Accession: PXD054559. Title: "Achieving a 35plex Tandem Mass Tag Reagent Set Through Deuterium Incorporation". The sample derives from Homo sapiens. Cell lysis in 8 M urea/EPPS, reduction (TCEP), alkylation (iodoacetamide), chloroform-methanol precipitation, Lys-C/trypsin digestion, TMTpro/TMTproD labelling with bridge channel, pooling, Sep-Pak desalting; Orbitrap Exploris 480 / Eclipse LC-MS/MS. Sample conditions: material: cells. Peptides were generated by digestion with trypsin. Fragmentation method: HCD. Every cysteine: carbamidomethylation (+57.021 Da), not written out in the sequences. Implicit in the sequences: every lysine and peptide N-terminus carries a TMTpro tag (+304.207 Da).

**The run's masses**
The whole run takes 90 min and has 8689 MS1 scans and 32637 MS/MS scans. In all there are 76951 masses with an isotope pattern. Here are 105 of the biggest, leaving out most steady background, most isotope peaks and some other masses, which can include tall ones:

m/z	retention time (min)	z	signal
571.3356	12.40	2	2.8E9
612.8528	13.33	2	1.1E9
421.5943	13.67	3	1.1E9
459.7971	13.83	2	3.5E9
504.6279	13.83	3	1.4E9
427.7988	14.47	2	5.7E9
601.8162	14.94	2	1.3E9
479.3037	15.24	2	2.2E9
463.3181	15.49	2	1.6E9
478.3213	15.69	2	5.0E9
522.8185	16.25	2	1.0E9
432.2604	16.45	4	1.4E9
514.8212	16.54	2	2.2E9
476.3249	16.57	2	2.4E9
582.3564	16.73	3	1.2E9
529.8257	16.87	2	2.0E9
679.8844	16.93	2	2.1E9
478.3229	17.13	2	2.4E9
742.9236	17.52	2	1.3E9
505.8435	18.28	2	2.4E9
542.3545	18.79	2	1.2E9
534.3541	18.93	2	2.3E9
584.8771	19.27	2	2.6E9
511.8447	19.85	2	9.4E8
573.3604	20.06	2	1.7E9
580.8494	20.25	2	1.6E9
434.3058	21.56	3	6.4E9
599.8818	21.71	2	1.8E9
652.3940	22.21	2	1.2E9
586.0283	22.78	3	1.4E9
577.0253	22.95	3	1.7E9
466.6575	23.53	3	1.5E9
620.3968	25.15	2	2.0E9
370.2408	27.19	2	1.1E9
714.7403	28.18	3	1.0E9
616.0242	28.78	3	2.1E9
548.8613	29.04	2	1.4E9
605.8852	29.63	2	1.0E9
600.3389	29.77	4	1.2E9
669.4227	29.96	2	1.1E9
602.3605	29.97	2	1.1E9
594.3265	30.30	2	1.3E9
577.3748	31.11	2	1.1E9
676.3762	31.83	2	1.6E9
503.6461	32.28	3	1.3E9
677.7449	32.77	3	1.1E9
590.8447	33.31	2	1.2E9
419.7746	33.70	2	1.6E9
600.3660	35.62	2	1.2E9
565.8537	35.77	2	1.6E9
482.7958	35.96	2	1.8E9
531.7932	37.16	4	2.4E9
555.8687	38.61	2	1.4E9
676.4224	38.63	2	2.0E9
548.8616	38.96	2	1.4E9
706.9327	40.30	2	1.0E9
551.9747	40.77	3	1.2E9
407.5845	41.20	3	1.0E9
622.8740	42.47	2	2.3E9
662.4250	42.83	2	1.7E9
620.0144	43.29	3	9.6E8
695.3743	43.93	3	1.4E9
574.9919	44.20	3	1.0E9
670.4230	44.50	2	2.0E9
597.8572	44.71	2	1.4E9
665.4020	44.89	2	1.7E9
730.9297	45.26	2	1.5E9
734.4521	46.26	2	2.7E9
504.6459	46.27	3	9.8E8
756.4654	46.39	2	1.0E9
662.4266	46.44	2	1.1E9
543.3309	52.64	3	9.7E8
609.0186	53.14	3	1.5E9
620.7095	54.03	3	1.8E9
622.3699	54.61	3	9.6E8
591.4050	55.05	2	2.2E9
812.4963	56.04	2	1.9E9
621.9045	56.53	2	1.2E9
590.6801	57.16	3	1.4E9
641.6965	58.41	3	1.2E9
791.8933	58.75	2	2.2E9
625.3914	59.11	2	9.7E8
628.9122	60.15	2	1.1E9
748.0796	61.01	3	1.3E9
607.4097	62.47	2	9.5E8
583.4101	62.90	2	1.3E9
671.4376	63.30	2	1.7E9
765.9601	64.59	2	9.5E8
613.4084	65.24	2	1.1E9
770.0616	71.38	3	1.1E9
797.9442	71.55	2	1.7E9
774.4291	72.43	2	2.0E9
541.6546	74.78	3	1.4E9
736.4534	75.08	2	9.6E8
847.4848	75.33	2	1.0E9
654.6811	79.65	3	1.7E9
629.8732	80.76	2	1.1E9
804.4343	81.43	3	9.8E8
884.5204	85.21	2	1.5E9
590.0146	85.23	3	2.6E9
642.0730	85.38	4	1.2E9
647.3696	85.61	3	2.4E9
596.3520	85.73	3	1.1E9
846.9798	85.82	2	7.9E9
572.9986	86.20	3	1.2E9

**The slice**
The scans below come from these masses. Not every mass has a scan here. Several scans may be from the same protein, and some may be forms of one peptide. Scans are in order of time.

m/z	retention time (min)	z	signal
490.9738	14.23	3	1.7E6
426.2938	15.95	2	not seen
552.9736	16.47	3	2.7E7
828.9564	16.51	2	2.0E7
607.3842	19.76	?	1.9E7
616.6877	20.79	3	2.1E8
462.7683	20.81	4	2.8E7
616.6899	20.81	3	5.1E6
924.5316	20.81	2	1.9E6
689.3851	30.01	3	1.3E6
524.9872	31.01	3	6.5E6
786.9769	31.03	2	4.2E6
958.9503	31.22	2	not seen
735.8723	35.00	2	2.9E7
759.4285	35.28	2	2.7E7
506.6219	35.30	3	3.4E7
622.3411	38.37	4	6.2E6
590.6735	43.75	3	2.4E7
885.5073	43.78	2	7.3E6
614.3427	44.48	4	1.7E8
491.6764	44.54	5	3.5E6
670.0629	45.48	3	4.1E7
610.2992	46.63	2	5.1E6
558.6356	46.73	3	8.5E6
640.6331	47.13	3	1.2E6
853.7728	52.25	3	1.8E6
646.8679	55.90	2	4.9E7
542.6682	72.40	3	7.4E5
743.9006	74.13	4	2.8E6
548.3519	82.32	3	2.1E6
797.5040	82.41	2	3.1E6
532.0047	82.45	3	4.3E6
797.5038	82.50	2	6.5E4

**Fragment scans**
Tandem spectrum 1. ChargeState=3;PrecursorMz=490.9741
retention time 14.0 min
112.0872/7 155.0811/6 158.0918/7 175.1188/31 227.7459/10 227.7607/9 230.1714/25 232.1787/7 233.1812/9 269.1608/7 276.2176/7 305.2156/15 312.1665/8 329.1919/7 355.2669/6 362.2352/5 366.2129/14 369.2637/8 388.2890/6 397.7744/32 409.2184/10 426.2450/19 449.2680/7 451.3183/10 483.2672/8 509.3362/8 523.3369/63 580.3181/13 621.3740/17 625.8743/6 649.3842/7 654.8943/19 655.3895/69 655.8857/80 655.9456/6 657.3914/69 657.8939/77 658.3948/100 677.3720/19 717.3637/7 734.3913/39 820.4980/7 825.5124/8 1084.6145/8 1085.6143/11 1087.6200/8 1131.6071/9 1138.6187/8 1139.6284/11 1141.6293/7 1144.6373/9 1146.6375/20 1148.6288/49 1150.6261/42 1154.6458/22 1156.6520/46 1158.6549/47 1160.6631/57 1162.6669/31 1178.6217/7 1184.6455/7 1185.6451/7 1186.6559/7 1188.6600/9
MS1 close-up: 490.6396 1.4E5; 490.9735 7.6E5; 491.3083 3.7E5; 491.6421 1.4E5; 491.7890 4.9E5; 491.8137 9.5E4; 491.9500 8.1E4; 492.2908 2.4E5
Annotation:
  112.0872 imm(R-NH3)
  158.0918 y1-NH3
  175.1188 y1
  305.2156 whole tag
  312.1665 y3-NH3
  329.1919 y3
  369.2637 b1++
  397.7744 b2++
  409.2184 y4-NH3
  426.2450 y4
  483.2672 y5
  523.3369 b5++
  580.3181 y6
  677.3720 y7
  717.3637 y8-NH3
  734.3913 y8
Top candidate: KGPPGPPGR (0.99)

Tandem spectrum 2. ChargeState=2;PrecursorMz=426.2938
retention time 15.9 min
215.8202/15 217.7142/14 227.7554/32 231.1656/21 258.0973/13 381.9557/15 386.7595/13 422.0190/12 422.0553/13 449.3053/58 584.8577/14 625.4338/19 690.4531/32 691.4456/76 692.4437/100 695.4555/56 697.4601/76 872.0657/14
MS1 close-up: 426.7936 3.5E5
Annotation: none made
Top candidate: none found

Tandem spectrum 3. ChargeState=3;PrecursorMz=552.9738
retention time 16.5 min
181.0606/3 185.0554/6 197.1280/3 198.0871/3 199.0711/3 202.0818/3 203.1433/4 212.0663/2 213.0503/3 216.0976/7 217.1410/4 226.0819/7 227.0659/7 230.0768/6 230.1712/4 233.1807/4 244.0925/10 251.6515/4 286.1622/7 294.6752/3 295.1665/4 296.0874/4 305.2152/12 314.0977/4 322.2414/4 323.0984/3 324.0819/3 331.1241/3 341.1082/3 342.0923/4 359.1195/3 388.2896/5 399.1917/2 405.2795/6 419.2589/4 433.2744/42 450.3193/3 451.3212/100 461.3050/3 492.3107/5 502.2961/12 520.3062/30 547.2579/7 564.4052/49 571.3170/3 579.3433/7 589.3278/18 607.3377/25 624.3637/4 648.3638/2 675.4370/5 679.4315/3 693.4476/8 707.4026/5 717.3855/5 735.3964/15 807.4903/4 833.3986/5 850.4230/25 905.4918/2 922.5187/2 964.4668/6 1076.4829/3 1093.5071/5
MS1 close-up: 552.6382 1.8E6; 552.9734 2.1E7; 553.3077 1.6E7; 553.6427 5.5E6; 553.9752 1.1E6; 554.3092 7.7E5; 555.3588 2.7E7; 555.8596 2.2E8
Annotation:
  198.0871 internal SQ-H2O
  202.0818 internal DN-CO
  216.0976 internal SQ
  230.0768 internal DN
  244.0925 internal QD
  305.2152 whole tag
  331.1241 internal SQD
  341.1082 internal DNE-H2O
  359.1195 internal DNE
  405.2795 a1
  433.2744 b1
  451.3212 y1
  492.3107 a2
  502.2961 b2-H2O
  520.3062 b2
  564.4052 y2
  579.3433 a3
  589.3278 b3-H2O
  607.3377 b3
  675.4370 y3-H2O
  693.4476 y3
  707.4026 a4
  717.3855 b4-H2O
  735.3964 b4
  807.4903 y4
  833.3986 b5-NH3
  850.4230 b5
  905.4918 y5-NH3
  922.5187 y5
  964.4668 b6
  1076.4829 b7-NH3
  1093.5071 b7
Top candidate: QSSQDNELK (0.99)

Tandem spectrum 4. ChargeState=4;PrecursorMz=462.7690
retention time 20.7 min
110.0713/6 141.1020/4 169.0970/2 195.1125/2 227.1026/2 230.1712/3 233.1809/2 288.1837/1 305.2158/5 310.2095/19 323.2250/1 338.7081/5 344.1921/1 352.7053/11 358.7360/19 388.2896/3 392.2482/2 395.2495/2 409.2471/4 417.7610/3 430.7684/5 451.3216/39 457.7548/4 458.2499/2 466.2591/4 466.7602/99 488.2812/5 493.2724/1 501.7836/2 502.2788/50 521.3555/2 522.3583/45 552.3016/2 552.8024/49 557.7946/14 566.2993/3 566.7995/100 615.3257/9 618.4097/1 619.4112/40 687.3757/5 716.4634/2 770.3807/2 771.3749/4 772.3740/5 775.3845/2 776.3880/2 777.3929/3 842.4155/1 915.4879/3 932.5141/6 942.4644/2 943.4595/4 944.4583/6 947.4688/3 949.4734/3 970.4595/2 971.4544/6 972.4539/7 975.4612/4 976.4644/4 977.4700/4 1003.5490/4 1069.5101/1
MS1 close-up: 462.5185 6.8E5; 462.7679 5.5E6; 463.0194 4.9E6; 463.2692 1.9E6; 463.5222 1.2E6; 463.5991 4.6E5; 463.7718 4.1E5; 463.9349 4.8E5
Annotation:
  141.1020 internal PA-CO
  169.0970 internal PA
  195.1125 internal PP
  227.1026 internal EP
  288.1837 b2++
  305.2158 whole tag
  310.2095 y3++
  344.1921 b3-NH3++
  352.7053 b3++
  358.7360 y4++
  409.2471 b4++
  451.3216 y1
  457.7548 b5-H2O++
  458.2499 b5-NH3++
  466.7602 b5++
  493.2724 b6-H2O++
  502.2788 b6++
  522.3583 y2
  557.7946 b7-H2O++
  566.7995 b7++
  615.3257 b8++
  619.4112 y3
  687.3757 b3-NH3
  716.4634 y4
  915.4879 b5-NH3
  932.5141 b5
  1003.5490 b6
Top candidate: RNEIDAEPPAK (0.99)

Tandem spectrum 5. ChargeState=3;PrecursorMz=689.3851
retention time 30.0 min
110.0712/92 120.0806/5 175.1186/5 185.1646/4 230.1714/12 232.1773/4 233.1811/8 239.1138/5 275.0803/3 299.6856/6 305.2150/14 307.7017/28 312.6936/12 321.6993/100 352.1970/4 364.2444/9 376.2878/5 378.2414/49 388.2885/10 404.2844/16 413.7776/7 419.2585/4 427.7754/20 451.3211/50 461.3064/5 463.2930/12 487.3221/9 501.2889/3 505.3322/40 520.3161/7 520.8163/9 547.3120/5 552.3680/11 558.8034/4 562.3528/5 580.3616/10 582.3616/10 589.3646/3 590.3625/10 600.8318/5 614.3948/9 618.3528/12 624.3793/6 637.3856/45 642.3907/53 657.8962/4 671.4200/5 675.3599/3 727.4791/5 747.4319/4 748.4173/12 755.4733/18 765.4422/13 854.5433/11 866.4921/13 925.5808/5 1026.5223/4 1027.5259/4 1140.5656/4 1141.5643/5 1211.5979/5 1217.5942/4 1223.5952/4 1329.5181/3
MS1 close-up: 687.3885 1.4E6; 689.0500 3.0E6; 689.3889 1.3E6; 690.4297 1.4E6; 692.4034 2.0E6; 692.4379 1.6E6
Annotation:
  110.0712 imm(H)
  239.1138 internal TH
  275.0803 internal NC
  305.2150 whole tag
  312.6936 b3-H2O++
  321.6993 b3++
  352.1970 internal THL
  376.2878 a1
  378.2414 b4++
  404.2844 b1
  427.7754 b5++
  451.3211 y1
  463.2930 b6++
  487.3221 b2-H2O
  505.3322 b2
  520.3161 b7++
  520.8163 b7++ isotope
  562.3528 y2-H2O
  580.3616 y2
  614.3948 a3
  624.3793 b3-H2O
  637.3856 y3
  642.3907 b3
  727.4791 a4
  747.4319 y4-H2O
  748.4173 y4-NH3
  755.4733 b4
  765.4422 y4
  854.5433 b5
  866.4921 y5
  925.5808 b6
  1026.5223 y6
  1027.5259 y6 isotope
  1140.5656 y7
  1141.5643 y7 isotope
  1211.5979 y8
Top candidate: VTHLVANCTQGEK picked at isotope +1 (0.99)

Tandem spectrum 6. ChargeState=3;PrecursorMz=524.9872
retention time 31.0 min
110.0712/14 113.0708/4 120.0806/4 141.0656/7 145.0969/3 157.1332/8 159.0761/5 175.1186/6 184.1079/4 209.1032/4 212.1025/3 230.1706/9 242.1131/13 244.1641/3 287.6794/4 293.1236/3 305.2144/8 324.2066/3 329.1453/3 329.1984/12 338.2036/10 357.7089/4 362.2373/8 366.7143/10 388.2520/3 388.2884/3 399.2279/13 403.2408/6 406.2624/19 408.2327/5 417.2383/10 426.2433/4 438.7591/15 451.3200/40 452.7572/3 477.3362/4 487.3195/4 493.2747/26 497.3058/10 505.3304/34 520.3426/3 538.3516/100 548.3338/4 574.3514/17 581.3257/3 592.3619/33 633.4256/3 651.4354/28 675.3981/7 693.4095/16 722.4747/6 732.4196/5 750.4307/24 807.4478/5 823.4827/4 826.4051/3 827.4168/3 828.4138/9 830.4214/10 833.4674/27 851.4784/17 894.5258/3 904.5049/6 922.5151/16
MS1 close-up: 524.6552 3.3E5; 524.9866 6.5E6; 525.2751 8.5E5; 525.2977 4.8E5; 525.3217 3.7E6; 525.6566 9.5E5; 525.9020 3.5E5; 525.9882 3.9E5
Annotation:
  141.0656 internal TG-H2O
  159.0761 internal TG
  305.2144 whole tag
  406.2624 b1
  451.3200 y1
  477.3362 a2
  487.3195 b2-H2O
  505.3304 b2
  520.3426 y2-H2O
  538.3516 y2
  574.3514 b3-H2O
  592.3619 b3
  633.4256 y3-H2O
  651.4354 y3
  675.3981 b4-H2O
  693.4095 b4
  722.4747 y4
  732.4196 b5-H2O
  750.4307 b5
  823.4827 a6
  833.4674 b6-H2O
  851.4784 b6
  894.5258 a7
  904.5049 b7-H2O
  922.5151 b7
Top candidate: TVSTGTALSK (0.99)

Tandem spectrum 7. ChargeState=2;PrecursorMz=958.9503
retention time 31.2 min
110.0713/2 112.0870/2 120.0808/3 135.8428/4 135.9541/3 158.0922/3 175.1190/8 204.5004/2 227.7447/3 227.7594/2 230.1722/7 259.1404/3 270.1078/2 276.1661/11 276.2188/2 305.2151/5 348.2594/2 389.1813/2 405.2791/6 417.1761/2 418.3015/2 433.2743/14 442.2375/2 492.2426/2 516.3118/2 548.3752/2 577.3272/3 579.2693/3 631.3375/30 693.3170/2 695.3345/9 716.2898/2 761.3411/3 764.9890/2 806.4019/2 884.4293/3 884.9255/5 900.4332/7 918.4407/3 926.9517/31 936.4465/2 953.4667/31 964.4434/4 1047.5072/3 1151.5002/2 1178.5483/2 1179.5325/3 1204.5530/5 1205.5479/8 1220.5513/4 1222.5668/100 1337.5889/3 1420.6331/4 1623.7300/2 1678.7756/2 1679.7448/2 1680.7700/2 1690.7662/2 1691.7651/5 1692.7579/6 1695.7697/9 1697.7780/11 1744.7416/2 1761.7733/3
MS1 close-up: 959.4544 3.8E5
Annotation:
  112.0870 imm(R-NH3)
  120.0808 imm(F)
  158.0922 y1-NH3
  175.1190 y1
  259.1404 y2-NH3
  270.1078 internal DPG
  276.1661 y2
  305.2151 whole tag
  405.2791 a1
  417.1761 internal PGDF
  433.2743 b1
  492.2426 y4
  516.3118 b2-CH4SO
  579.2693 y5
  631.3375 b3-CH4SO
  693.3170 y6
  695.3345 b3
  806.4019 y7
  900.4332 b6-CH4SO
  926.9517 prec-CH4SO++
  936.4465 y8-NH3
  953.4667 y8
  964.4434 b6
  1047.5072 b7-CH4SO
  1204.5530 y11-H2O
  1205.5479 y11-NH3
  1222.5668 y11
  1337.5889 y12
  1420.6331 y13-CH4SO
  1623.7300 b12-H2O
Top candidate: QM(ox)DPGDFINSSETR (0.99)

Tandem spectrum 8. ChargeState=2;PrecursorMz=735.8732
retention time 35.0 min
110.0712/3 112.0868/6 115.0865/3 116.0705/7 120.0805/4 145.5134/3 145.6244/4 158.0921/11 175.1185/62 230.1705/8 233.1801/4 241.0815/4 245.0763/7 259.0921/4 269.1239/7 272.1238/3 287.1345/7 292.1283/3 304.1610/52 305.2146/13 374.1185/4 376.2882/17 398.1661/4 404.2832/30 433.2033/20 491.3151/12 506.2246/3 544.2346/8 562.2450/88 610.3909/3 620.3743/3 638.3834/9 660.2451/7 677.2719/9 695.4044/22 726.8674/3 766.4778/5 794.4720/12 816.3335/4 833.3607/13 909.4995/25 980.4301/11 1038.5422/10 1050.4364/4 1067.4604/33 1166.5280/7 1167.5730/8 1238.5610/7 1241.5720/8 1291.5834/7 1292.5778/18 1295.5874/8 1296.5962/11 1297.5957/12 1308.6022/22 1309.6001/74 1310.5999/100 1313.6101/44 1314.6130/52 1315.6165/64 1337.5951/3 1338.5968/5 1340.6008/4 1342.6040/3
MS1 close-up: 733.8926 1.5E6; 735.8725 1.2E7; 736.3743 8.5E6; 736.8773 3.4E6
Annotation:
  112.0868 imm(R-NH3)
  120.0805 imm(F)
  158.0921 y1-NH3
  175.1185 y1
  241.0815 internal EE-H2O
  245.0763 internal DE
  259.0921 internal EE
  272.1238 internal GVD
  287.1345 y2-NH3
  292.1283 internal SFG
  304.1610 y2
  305.2146 whole tag
  374.1185 internal DEE
  376.2882 a1
  404.2832 b1
  433.2033 y3
  491.3151 b2
  544.2346 y4-H2O
  562.2450 y4
  610.3909 a3
  620.3743 b3-H2O
  638.3834 b3
  660.2451 y5-NH3
  677.2719 y5
  695.4044 b4
  726.8674 prec-H2O++
  766.4778 a5
  794.4720 b5
  816.3335 y7-NH3
  833.3607 y7
  909.4995 b6
  980.4301 y8
  1038.5422 b7
  1050.4364 y9-NH3
  1067.4604 y9
  1167.5730 b8
Top candidate: VSFGVDEEER (0.99)

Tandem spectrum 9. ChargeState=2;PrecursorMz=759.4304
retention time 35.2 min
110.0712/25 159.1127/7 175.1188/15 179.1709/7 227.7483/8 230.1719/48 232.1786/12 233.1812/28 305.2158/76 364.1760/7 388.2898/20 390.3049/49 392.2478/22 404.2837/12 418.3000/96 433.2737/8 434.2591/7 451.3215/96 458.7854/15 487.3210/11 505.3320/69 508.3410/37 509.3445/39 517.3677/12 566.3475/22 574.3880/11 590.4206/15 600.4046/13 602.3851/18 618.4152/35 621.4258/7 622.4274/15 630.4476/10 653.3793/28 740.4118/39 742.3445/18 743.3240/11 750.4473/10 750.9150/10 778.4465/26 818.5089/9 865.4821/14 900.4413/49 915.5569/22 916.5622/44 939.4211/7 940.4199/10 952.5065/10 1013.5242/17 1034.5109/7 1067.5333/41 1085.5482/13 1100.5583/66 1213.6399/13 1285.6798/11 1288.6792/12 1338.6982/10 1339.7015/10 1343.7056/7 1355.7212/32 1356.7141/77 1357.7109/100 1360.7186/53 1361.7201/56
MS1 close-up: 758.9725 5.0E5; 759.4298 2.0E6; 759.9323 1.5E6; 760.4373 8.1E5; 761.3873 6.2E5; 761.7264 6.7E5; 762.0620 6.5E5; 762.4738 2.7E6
Annotation:
  305.2158 whole tag
  390.3049 a1
  418.3000 b1
  451.3215 y1
  487.3210 b2-H2O
  505.3320 b2
  566.3475 y2
  590.4206 a3
  600.4046 b3-H2O
  618.4152 b3
  653.3793 y3
  740.4118 y4
  750.4473 a4
  750.9150 prec-NH3++
  778.4465 b4
  865.4821 b5
  900.4413 y5
  952.5065 b6
  1013.5242 y6
  1067.5333 b7
  1100.5583 y7
Top candidate: ISICSSDK (0.99)

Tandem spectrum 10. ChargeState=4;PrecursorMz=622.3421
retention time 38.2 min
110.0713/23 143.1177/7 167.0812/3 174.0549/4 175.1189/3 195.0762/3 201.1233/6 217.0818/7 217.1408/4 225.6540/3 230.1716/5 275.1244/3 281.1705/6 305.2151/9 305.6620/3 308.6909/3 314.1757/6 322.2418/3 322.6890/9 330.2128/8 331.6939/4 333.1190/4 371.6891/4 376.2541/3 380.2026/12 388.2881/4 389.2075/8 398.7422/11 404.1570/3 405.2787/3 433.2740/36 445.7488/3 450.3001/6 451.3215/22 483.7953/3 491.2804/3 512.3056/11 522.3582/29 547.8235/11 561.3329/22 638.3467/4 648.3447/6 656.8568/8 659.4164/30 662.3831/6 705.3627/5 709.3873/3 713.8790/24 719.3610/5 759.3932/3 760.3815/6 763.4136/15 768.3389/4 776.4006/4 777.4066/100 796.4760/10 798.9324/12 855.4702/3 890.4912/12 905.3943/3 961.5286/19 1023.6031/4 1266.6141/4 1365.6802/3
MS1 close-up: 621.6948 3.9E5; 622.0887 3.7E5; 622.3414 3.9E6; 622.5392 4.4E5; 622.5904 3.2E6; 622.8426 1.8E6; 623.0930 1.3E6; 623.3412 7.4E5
Annotation:
  110.0713 imm(H)
  217.0818 internal TD
  275.1244 internal HH
  305.2151 whole tag
  330.2128 y3++
  333.1190 internal NW(diox)
  398.7422 y4++
  404.1570 internal NW(diox)A
  405.2787 a1
  433.2740 b1
  451.3215 y1
  483.7953 y6++
  512.3056 y7++
  522.3582 y2
  547.8235 y8++
  561.3329 b2
  648.3447 y9-NH3++
  656.8568 y9++
  659.4164 y3
  662.3831 b3
  705.3627 y10-NH3++
  713.8790 y10++
  759.3932 b4-H2O
  760.3815 b4-NH3
  763.4136 y11++
  777.4066 b4
  796.4760 y4
  798.9324 y12++
  855.4702 y13++
  890.4912 b5
  961.5286 b6
  1023.6031 y7
Top candidate: QQTDIAVNW(diox)AGGLHHAK (0.90)

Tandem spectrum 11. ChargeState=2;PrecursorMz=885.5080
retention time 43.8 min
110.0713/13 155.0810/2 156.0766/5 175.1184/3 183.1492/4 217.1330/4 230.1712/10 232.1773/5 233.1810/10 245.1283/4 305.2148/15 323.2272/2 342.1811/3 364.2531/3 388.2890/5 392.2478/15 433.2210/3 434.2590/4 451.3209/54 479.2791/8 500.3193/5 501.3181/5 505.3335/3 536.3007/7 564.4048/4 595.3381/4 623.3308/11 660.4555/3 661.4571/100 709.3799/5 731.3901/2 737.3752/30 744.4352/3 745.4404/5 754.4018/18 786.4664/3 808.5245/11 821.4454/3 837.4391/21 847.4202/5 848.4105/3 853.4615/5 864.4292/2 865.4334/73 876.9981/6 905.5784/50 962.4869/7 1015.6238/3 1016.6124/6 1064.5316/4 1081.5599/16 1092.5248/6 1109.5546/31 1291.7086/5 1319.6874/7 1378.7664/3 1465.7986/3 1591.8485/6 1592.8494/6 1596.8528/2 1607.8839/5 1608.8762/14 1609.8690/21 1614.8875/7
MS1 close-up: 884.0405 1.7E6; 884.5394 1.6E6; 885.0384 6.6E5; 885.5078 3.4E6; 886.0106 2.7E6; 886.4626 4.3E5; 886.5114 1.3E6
Annotation:
  217.1330 internal PF-CO
  245.1283 internal PF
  305.2148 whole tag
  342.1811 internal PFP
  364.2531 a1
  392.2478 b1
  451.3209 y1
  479.2791 b2
  536.3007 b3
  564.4048 y2
  595.3381 a4
  623.3308 b4
  661.4571 y3
  709.3799 a5
  737.3752 b5
  808.5245 y4
  837.4391 a6
  847.4202 b6-H2O
  848.4105 b6-NH3
  865.4334 b6
  876.9981 prec-NH3++
  905.5784 y5
  962.4869 b7
  1016.6124 y6-NH3
  1081.5599 a8
  1092.5248 b8-NH3
  1109.5546 b8
  1319.6874 b10
  1378.7664 y10
Top candidate: SSGSNQPFPIK (0.99)

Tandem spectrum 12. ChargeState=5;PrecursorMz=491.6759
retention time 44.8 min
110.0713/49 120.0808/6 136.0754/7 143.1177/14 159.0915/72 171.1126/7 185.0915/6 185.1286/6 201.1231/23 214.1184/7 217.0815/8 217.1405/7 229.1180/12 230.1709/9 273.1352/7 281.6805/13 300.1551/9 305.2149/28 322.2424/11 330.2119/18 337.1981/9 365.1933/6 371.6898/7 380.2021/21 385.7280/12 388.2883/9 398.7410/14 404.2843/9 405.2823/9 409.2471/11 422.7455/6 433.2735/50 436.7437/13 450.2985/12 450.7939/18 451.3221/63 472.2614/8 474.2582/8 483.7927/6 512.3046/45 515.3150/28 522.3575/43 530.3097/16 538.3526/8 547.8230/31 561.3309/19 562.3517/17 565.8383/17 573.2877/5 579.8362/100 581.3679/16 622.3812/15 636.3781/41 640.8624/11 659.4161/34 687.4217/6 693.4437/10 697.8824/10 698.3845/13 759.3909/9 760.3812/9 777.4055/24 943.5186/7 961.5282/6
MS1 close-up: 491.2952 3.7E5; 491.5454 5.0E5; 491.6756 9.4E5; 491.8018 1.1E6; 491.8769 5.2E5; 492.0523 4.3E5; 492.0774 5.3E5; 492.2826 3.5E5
Relative to scan 10, the neutral mass is about 32.00 Da lighter. Shared peaks include scan 10's y1, y2, y3, y3++, y4++, y6++, y7++ and y8++. Shifted by that mass, divided by the ion's charge: scan 10's y9++ to 640.8624, y10++ to 697.8824.
Annotation:
  110.0713 imm(H)
  143.1177 internal AV-CO
  159.0915 imm(W)
  171.1126 internal AV
  185.1286 internal IA
  201.1231 internal DI-CO
  214.1184 internal VN
  217.0815 internal TD
  229.1180 internal DI
  300.1551 internal DIA
  305.2149 whole tag
  330.2119 y3++
  365.1933 internal GGLH
  398.7410 y4++
  405.2823 a1
  433.2735 b1
  451.3221 y1
  483.7927 y6++
  512.3046 y7++
  522.3575 y2
  547.8230 y8++
  561.3309 b2
  640.8624 y9++
  659.4161 y3
  697.8824 y10++
  698.3845 y10++ isotope
  759.3909 b4-H2O
  760.3812 b4-NH3
  777.4055 b4
  943.5186 b6-H2O
  961.5282 b6
Top candidate: QQTDIAVNWAGGLHHAK (0.99)

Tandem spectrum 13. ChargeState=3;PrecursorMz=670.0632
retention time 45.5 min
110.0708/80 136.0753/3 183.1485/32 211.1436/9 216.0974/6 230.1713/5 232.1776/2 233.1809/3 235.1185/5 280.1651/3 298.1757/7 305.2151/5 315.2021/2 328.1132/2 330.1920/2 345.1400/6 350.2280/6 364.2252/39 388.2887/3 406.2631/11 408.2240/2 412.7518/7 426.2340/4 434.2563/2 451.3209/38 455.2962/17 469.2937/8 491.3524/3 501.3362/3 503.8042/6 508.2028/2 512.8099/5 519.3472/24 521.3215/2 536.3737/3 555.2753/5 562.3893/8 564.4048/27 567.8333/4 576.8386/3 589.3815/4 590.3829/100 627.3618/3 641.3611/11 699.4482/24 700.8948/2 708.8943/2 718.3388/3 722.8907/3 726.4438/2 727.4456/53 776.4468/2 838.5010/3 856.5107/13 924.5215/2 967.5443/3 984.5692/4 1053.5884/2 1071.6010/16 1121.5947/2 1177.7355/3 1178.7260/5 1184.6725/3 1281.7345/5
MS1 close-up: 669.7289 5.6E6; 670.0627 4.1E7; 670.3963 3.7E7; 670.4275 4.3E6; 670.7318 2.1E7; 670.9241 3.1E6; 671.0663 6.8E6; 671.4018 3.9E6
Annotation:
  110.0708 imm(H)
  136.0753 imm(Y)
  183.1485 internal PI-CO
  211.1436 internal PI
  216.0974 internal SQ
  235.1185 internal HP
  280.1651 internal PIS-H2O
  298.1757 internal PIS
  305.2151 whole tag
  345.1400 internal SQE
  364.2252 b4++
  406.2631 b1
  412.7518 b5++
  426.2340 internal PISQ
  451.3209 y1
  469.2937 b6++
  491.3524 a2
  501.3362 b2-H2O
  503.8042 b7-H2O++
  508.2028 internal SQEY
  512.8099 b7++
  519.3472 b2
  555.2753 internal PISQE
  562.3893 a3
  564.4048 y2
  567.8333 b8-H2O++
  576.8386 b8++
  590.3829 b3
  641.3611 b9++
  699.4482 a4
  700.8948 y9-H2O++
  718.3388 internal PISQEY
  722.8907 b10++
  727.4456 b4
  838.5010 y4-H2O
  856.5107 y4
  967.5443 y5-NH3
  984.5692 y5
  1053.5884 y6-H2O
  1071.6010 y6
Top candidate: TLAHPISQEYLK (0.99)

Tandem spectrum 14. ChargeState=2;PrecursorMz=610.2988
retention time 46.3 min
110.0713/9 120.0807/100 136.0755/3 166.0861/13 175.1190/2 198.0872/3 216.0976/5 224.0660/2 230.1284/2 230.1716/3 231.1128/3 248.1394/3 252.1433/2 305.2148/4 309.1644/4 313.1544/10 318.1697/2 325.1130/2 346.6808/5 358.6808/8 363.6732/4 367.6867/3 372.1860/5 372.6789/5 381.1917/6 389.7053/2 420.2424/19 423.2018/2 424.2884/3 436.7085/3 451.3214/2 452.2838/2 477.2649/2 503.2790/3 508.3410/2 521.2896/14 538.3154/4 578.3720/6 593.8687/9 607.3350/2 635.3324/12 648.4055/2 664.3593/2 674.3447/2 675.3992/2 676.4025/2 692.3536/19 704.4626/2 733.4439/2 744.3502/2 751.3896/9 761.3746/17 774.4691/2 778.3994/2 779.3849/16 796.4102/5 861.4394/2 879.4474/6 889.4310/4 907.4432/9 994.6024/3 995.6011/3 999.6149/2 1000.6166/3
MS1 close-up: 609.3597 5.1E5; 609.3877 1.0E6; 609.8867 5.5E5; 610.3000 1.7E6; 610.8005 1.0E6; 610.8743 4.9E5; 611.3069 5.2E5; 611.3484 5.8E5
Annotation:
  120.0807 imm(F)
  166.0861 y1
  198.0872 internal TN-H2O
  216.0976 internal TN
  305.2148 whole tag
  313.1544 y2
  420.2424 b1
  423.2018 y3-H2O
  503.2790 b2-H2O
  521.2896 b2
  607.3350 a3
  635.3324 b3
  664.3593 a4
  674.3447 b4-H2O
  692.3536 b4
  751.3896 a5
  761.3746 b5-H2O
  779.3849 b5
  879.4474 a6
  889.4310 b6-H2O
  907.4432 b6
Top candidate: DTNGSQFF (0.99)

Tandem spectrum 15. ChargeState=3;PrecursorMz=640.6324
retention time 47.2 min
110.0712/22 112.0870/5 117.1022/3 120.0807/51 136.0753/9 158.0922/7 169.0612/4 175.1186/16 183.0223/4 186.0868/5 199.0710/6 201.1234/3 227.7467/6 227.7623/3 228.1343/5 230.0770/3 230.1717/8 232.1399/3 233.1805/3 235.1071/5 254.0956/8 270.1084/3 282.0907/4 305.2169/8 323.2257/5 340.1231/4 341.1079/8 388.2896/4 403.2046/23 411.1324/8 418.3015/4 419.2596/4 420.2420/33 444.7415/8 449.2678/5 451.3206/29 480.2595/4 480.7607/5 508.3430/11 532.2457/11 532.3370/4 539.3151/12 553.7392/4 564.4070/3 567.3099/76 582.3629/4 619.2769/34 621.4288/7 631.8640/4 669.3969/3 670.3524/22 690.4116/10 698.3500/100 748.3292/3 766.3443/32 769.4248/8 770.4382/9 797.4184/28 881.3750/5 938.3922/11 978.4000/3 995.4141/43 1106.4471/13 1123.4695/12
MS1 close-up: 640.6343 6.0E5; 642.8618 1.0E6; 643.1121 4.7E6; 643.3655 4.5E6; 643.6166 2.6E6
Annotation:
  112.0870 imm(R-NH3)
  120.0807 imm(F)
  158.0922 y1-NH3
  175.1186 y1
  186.0868 internal QG
  228.1343 internal VQ
  230.0770 internal GGD
  232.1399 y2
  235.1071 internal FS
  403.2046 y4
  420.2420 b1
  532.2457 y5
  539.3151 a2
  567.3099 b2
  619.2769 y6
  670.3524 a3
  698.3500 b3
  748.3292 y7-H2O
  766.3443 y7
  769.4248 a4
  797.4184 b4
  881.3750 y8
  938.3922 y9
  978.4000 y10-NH3
  995.4141 y10
  1106.4471 y11-NH3
  1123.4695 y11
Top candidate: DFMVQGGDFSEGNGR (0.99)

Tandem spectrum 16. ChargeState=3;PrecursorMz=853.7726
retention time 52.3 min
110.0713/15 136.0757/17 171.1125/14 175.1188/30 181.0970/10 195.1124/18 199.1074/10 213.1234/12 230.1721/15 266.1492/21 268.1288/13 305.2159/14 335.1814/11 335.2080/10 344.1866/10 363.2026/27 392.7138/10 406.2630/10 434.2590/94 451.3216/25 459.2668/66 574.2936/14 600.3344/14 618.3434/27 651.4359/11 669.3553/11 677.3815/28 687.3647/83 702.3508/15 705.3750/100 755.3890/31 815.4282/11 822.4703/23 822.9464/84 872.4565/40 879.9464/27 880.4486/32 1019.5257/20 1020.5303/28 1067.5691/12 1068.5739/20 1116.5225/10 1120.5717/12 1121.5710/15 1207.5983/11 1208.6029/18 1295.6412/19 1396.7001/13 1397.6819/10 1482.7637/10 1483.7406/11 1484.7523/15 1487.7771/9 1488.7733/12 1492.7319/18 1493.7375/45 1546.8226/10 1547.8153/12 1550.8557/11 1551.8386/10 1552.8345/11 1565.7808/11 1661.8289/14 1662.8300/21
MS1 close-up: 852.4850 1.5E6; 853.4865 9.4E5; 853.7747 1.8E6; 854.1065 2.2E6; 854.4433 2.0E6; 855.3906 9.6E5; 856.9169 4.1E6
Annotation:
  171.1125 internal GL
  175.1188 y1
  181.0970 internal PT-H2O
  195.1124 internal PP
  199.1074 internal PT
  266.1492 internal PPA
  305.2159 whole tag
  363.2026 internal PPPA
  406.2630 a1
  434.2590 b1
  459.2668 y4
  574.2936 y5
  600.3344 b3-H2O
  618.3434 b3
  677.3815 a4
  687.3647 b4-H2O
  702.3508 y6
  705.3750 b4
  815.4282 y7
  872.4565 y8
  1019.5257 y9
  1067.5691 b8
  1120.5717 y10
  1121.5710 y10 isotope
  1207.5983 y11
  1492.7319 y14
Top candidate: EPSSPPPAPTSSTFGLQDGNLR (0.99)

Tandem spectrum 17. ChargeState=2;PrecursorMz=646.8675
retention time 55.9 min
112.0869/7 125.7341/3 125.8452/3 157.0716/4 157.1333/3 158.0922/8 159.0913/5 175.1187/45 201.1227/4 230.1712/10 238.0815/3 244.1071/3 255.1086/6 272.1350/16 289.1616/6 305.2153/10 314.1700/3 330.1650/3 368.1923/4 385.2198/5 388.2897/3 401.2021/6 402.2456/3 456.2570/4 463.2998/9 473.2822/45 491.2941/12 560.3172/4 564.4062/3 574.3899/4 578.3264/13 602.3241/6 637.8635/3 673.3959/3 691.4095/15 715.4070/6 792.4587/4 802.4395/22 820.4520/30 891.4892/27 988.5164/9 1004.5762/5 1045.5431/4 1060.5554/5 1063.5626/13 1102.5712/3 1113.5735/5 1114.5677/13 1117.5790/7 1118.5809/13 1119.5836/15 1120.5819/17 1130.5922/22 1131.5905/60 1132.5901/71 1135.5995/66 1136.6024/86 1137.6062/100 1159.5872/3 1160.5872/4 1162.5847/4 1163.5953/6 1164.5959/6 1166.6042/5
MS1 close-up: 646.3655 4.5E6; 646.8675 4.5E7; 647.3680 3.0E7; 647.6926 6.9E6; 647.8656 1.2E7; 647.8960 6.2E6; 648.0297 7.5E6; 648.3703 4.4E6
Annotation:
  112.0869 imm(R-NH3)
  158.0922 y1-NH3
  159.0913 imm(W)
  175.1187 y1
  272.1350 y2-NH3
  289.1616 y2
  305.2153 whole tag
  314.1700 internal LEA
  330.1650 internal SLE
  385.2198 y3-NH3
  401.2021 internal SLEA
  402.2456 y3
  456.2570 y4-NH3
  463.2998 a1
  473.2822 y4
  491.2941 b1
  560.3172 b2-H2O
  578.3264 b2
  602.3241 y5
  637.8635 prec-H2O++
  673.3959 b3-H2O
  691.4095 b3
  715.4070 y6
  792.4587 a4
  802.4395 y7
  820.4520 b4
  891.4892 b5
  1004.5762 b6
Top candidate: WSLEALNR (0.99)

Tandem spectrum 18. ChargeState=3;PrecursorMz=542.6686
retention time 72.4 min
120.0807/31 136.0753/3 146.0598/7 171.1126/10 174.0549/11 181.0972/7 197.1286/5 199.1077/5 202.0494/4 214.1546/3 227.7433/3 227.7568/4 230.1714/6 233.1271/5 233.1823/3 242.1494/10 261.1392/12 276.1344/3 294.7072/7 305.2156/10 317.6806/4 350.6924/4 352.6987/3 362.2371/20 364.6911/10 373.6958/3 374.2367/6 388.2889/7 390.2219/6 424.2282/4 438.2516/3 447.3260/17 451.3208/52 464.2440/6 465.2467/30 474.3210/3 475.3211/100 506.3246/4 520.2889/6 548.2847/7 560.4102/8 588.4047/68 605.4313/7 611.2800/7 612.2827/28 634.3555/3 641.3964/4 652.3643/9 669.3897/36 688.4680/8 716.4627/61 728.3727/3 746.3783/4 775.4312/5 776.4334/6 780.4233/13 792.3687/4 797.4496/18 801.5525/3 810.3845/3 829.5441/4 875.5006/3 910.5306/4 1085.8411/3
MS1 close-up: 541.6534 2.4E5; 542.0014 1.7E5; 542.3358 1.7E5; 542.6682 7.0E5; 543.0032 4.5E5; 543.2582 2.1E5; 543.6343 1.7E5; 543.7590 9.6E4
Annotation:
  214.1546 internal LQ-CO
  242.1494 internal LQ
  305.2156 whole tag
  362.2371 b1
  447.3260 a2
  451.3208 y1
  475.3211 b2
  560.4102 a3
  588.4047 b3
  652.3643 y2-NH3
  669.3897 y2
  688.4680 a4
  716.4627 b4
  780.4233 y3-NH3
  797.4496 y3
  801.5525 a5
  829.5441 b5
  910.5306 y4
Top candidate: GLLQLQW(diox)K (0.90)

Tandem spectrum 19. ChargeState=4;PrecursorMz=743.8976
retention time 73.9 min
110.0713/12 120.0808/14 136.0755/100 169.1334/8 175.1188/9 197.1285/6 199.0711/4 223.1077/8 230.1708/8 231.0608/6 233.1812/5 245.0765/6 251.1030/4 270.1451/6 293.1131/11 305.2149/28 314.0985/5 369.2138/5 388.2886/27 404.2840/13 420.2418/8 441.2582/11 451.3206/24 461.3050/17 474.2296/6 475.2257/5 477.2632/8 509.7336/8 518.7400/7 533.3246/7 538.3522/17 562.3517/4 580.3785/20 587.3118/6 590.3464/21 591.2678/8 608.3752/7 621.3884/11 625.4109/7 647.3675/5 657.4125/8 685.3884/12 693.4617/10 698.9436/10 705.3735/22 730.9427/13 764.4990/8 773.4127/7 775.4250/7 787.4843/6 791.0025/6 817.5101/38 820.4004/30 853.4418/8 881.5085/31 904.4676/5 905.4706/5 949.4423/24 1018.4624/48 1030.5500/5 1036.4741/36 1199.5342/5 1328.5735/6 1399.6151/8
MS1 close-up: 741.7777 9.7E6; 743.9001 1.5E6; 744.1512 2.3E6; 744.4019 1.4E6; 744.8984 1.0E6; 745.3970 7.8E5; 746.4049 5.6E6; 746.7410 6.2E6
Annotation:
  120.0808 imm(F)
  136.0755 imm(Y)
  169.1334 internal PV-CO
  197.1285 internal PV
  223.1077 internal SY-CO
  231.0608 internal DD
  245.0765 internal DE
  251.1030 internal SY
  293.1131 internal YE
  305.2149 whole tag
  420.2418 b1
  441.2582 y5++
  451.3206 y1
  477.2632 b2
  538.3522 y2
  562.3517 a3
  580.3785 internal FK
  590.3464 b3
  621.3884 y3-CH4SO
  625.4109 y6-CH4SO++
  657.4125 y6++
  685.3884 y3
  693.4617 internal IFK
  698.9436 y7-CH4SO++
  705.3735 b4
  730.9427 y7++
  764.4990 internal AIFK
  787.4843 y8++
  817.5101 y5-CH4SO
  820.4004 b5
  881.5085 y5
  949.4423 b6
  1018.4624 b7-H2O
  1036.4741 b7
  1199.5342 b8
  1328.5735 b9
  1399.6151 b10
Top candidate: DGIDDESYEAIFKPVM(ox)SK (0.99)

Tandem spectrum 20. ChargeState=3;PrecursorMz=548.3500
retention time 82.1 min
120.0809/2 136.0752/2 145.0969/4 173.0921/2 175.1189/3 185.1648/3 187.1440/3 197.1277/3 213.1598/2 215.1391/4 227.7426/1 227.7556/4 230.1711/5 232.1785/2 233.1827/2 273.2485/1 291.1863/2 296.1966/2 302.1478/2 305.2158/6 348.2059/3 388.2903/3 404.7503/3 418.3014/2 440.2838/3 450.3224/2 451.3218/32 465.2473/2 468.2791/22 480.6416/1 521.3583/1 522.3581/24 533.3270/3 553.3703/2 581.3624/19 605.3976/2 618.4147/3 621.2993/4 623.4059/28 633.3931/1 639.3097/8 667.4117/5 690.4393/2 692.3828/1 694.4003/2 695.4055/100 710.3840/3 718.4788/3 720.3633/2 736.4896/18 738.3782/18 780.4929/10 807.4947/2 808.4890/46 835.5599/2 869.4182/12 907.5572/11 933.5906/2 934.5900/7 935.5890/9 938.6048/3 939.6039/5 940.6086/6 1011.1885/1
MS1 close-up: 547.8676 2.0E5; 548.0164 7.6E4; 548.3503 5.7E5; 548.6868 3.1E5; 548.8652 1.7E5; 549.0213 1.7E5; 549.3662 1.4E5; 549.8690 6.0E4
Annotation:
  136.0752 imm(Y)
  145.0969 internal TA-CO
  173.0921 internal TA
  185.1648 internal IV-CO
  187.1440 internal LT-CO
  197.1277 internal LT-H2O
  213.1598 internal IV
  215.1391 internal LT
  305.2158 whole tag
  440.2838 a1
  451.3218 y1
  468.2791 b1
  522.3581 y2
  553.3703 a2
  581.3624 b2
  605.3976 y3-H2O
  623.4059 y3
  667.4117 a3
  695.4055 b3
  718.4788 y4-H2O
  736.4896 y4
  780.4929 a4
  808.4890 b4
  835.5599 y5
  907.5572 b5
Top candidate: YLNIVLTAK (0.99)

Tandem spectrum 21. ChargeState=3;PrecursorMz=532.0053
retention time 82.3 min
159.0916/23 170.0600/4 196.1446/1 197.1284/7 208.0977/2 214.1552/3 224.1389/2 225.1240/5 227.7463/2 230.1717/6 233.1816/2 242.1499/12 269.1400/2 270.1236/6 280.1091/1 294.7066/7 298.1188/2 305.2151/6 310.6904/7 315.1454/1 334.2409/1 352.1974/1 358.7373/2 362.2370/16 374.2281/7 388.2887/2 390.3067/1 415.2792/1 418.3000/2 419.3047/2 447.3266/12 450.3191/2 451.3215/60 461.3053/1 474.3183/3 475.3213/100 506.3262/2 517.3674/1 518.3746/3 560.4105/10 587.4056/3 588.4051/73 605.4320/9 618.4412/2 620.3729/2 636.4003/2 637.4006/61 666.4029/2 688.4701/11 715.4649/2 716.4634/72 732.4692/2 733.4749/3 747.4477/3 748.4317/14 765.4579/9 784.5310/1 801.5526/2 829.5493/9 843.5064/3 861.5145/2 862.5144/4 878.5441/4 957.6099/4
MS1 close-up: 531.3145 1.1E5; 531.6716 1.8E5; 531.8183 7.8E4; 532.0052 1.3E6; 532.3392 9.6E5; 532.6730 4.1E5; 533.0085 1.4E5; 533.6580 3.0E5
Relative to scan 18, this peptide measures about 31.99 Da lighter. The peaks in common include scan 18's b1, b2, b3, b4, b5 and y1. Moved by the same mass: scan 18's y2 to 637.4006, y3 to 765.4579, y4 to 878.5441.
Annotation:
  159.0916 imm(W)
  214.1552 internal LQ-CO
  242.1499 internal LQ
  305.2151 whole tag
  310.6904 y2-NH3++
  315.1454 internal QW
  334.2409 a1
  362.2370 b1
  447.3266 a2
  451.3215 y1
  475.3213 b2
  560.4105 a3
  588.4051 b3
  620.3729 y2-NH3
  637.4006 y2
  688.4701 a4
  716.4634 b4
  747.4477 y3-H2O
  748.4317 y3-NH3
  765.4579 y3
  801.5526 a5
  829.5493 b5
  861.5145 y4-NH3
  878.5441 y4
  957.6099 b6
Top candidate: GLLQLQWK (0.99)

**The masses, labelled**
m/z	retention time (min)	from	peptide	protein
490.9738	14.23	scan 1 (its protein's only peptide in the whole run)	KGPPGPPGR	CC2D1A (rests on one peptide)
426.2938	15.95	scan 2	unlabelled	-
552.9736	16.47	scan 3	QSSQDNELK	PPIG
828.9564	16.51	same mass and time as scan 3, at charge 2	QSSQDNELK	PPIG
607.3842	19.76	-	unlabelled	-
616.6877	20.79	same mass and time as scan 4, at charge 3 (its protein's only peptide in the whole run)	RNEIDAEPPAK	BRIX1 (rests on one peptide)
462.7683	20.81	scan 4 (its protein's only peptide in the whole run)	RNEIDAEPPAK	BRIX1 (rests on one peptide)
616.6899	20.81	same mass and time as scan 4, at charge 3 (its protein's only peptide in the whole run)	RNEIDAEPPAK	BRIX1 (rests on one peptide)
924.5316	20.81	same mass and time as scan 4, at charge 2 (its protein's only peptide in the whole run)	RNEIDAEPPAK	BRIX1 (rests on one peptide)
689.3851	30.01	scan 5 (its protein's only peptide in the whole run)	VTHLVANCTQGEK picked at isotope +1	ECT2 (rests on one peptide)
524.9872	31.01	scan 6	TVSTGTALSK	OPTN
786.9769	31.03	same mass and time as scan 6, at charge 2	TVSTGTALSK	OPTN
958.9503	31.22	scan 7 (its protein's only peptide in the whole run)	QM(ox)DPGDFINSSETR	CLASP2 (rests on one peptide)
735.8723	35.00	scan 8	VSFGVDEEER	CHCHD6
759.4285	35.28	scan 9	ISICSSDK	HDAC1
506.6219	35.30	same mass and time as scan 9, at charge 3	ISICSSDK	HDAC1
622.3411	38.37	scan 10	QQTDIAVNW(diox)AGGLHHAK	HDAC1
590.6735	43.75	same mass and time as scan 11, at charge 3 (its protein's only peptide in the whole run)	SSGSNQPFPIK	ZDHHC20 (rests on one peptide)
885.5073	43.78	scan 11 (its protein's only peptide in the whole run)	SSGSNQPFPIK	ZDHHC20 (rests on one peptide)
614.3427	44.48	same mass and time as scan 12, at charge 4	QQTDIAVNWAGGLHHAK	HDAC1
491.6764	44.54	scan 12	QQTDIAVNWAGGLHHAK	HDAC1
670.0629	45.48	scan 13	TLAHPISQEYLK	COG1
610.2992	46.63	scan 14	DTNGSQFF	PPIG (or a close relative)
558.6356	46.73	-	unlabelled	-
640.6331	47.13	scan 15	DFMVQGGDFSEGNGR	PPIG
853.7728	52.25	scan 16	EPSSPPPAPTSSTFGLQDGNLR	CHCHD6
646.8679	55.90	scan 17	WSLEALNR	RABL3
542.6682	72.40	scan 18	GLLQLQW(diox)K	TOMM70
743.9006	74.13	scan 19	DGIDDESYEAIFKPVM(ox)SK	HDAC1
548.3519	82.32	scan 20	YLNIVLTAK	COG1
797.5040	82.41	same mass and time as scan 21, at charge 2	GLLQLQWK	TOMM70
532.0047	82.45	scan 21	GLLQLQWK	TOMM70
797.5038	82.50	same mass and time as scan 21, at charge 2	GLLQLQWK	TOMM70

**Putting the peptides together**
- Scans 3, 14 and 15: 3 peptides of Peptidyl-prolyl cis-trans isomerase G (PPIG, Q13427). These scans cover residues 71-85, 118-125 and 694-702 of its 754 residues. 1 of the peptides could also come from a close relative.
- Scans 8 and 16: 2 peptides of MICOS complex subunit MIC25 (CHCHD6, Q9BRQ6). These scans cover residues 12-21 and 40-61 of its 235 residues.
- Scans 9, 10, 12 and 19: 3 peptides of Histone deacetylase 1 (HDAC1, Q13547). These scans cover residues 127-143, 230-247 and 405-412 of its 482 residues.
- Scans 13 and 20: 2 peptides of Conserved oligomeric Golgi complex subunit 1 (COG1, Q8WTW3). These scans cover residues 337-348 and 815-823 of its 980 residues.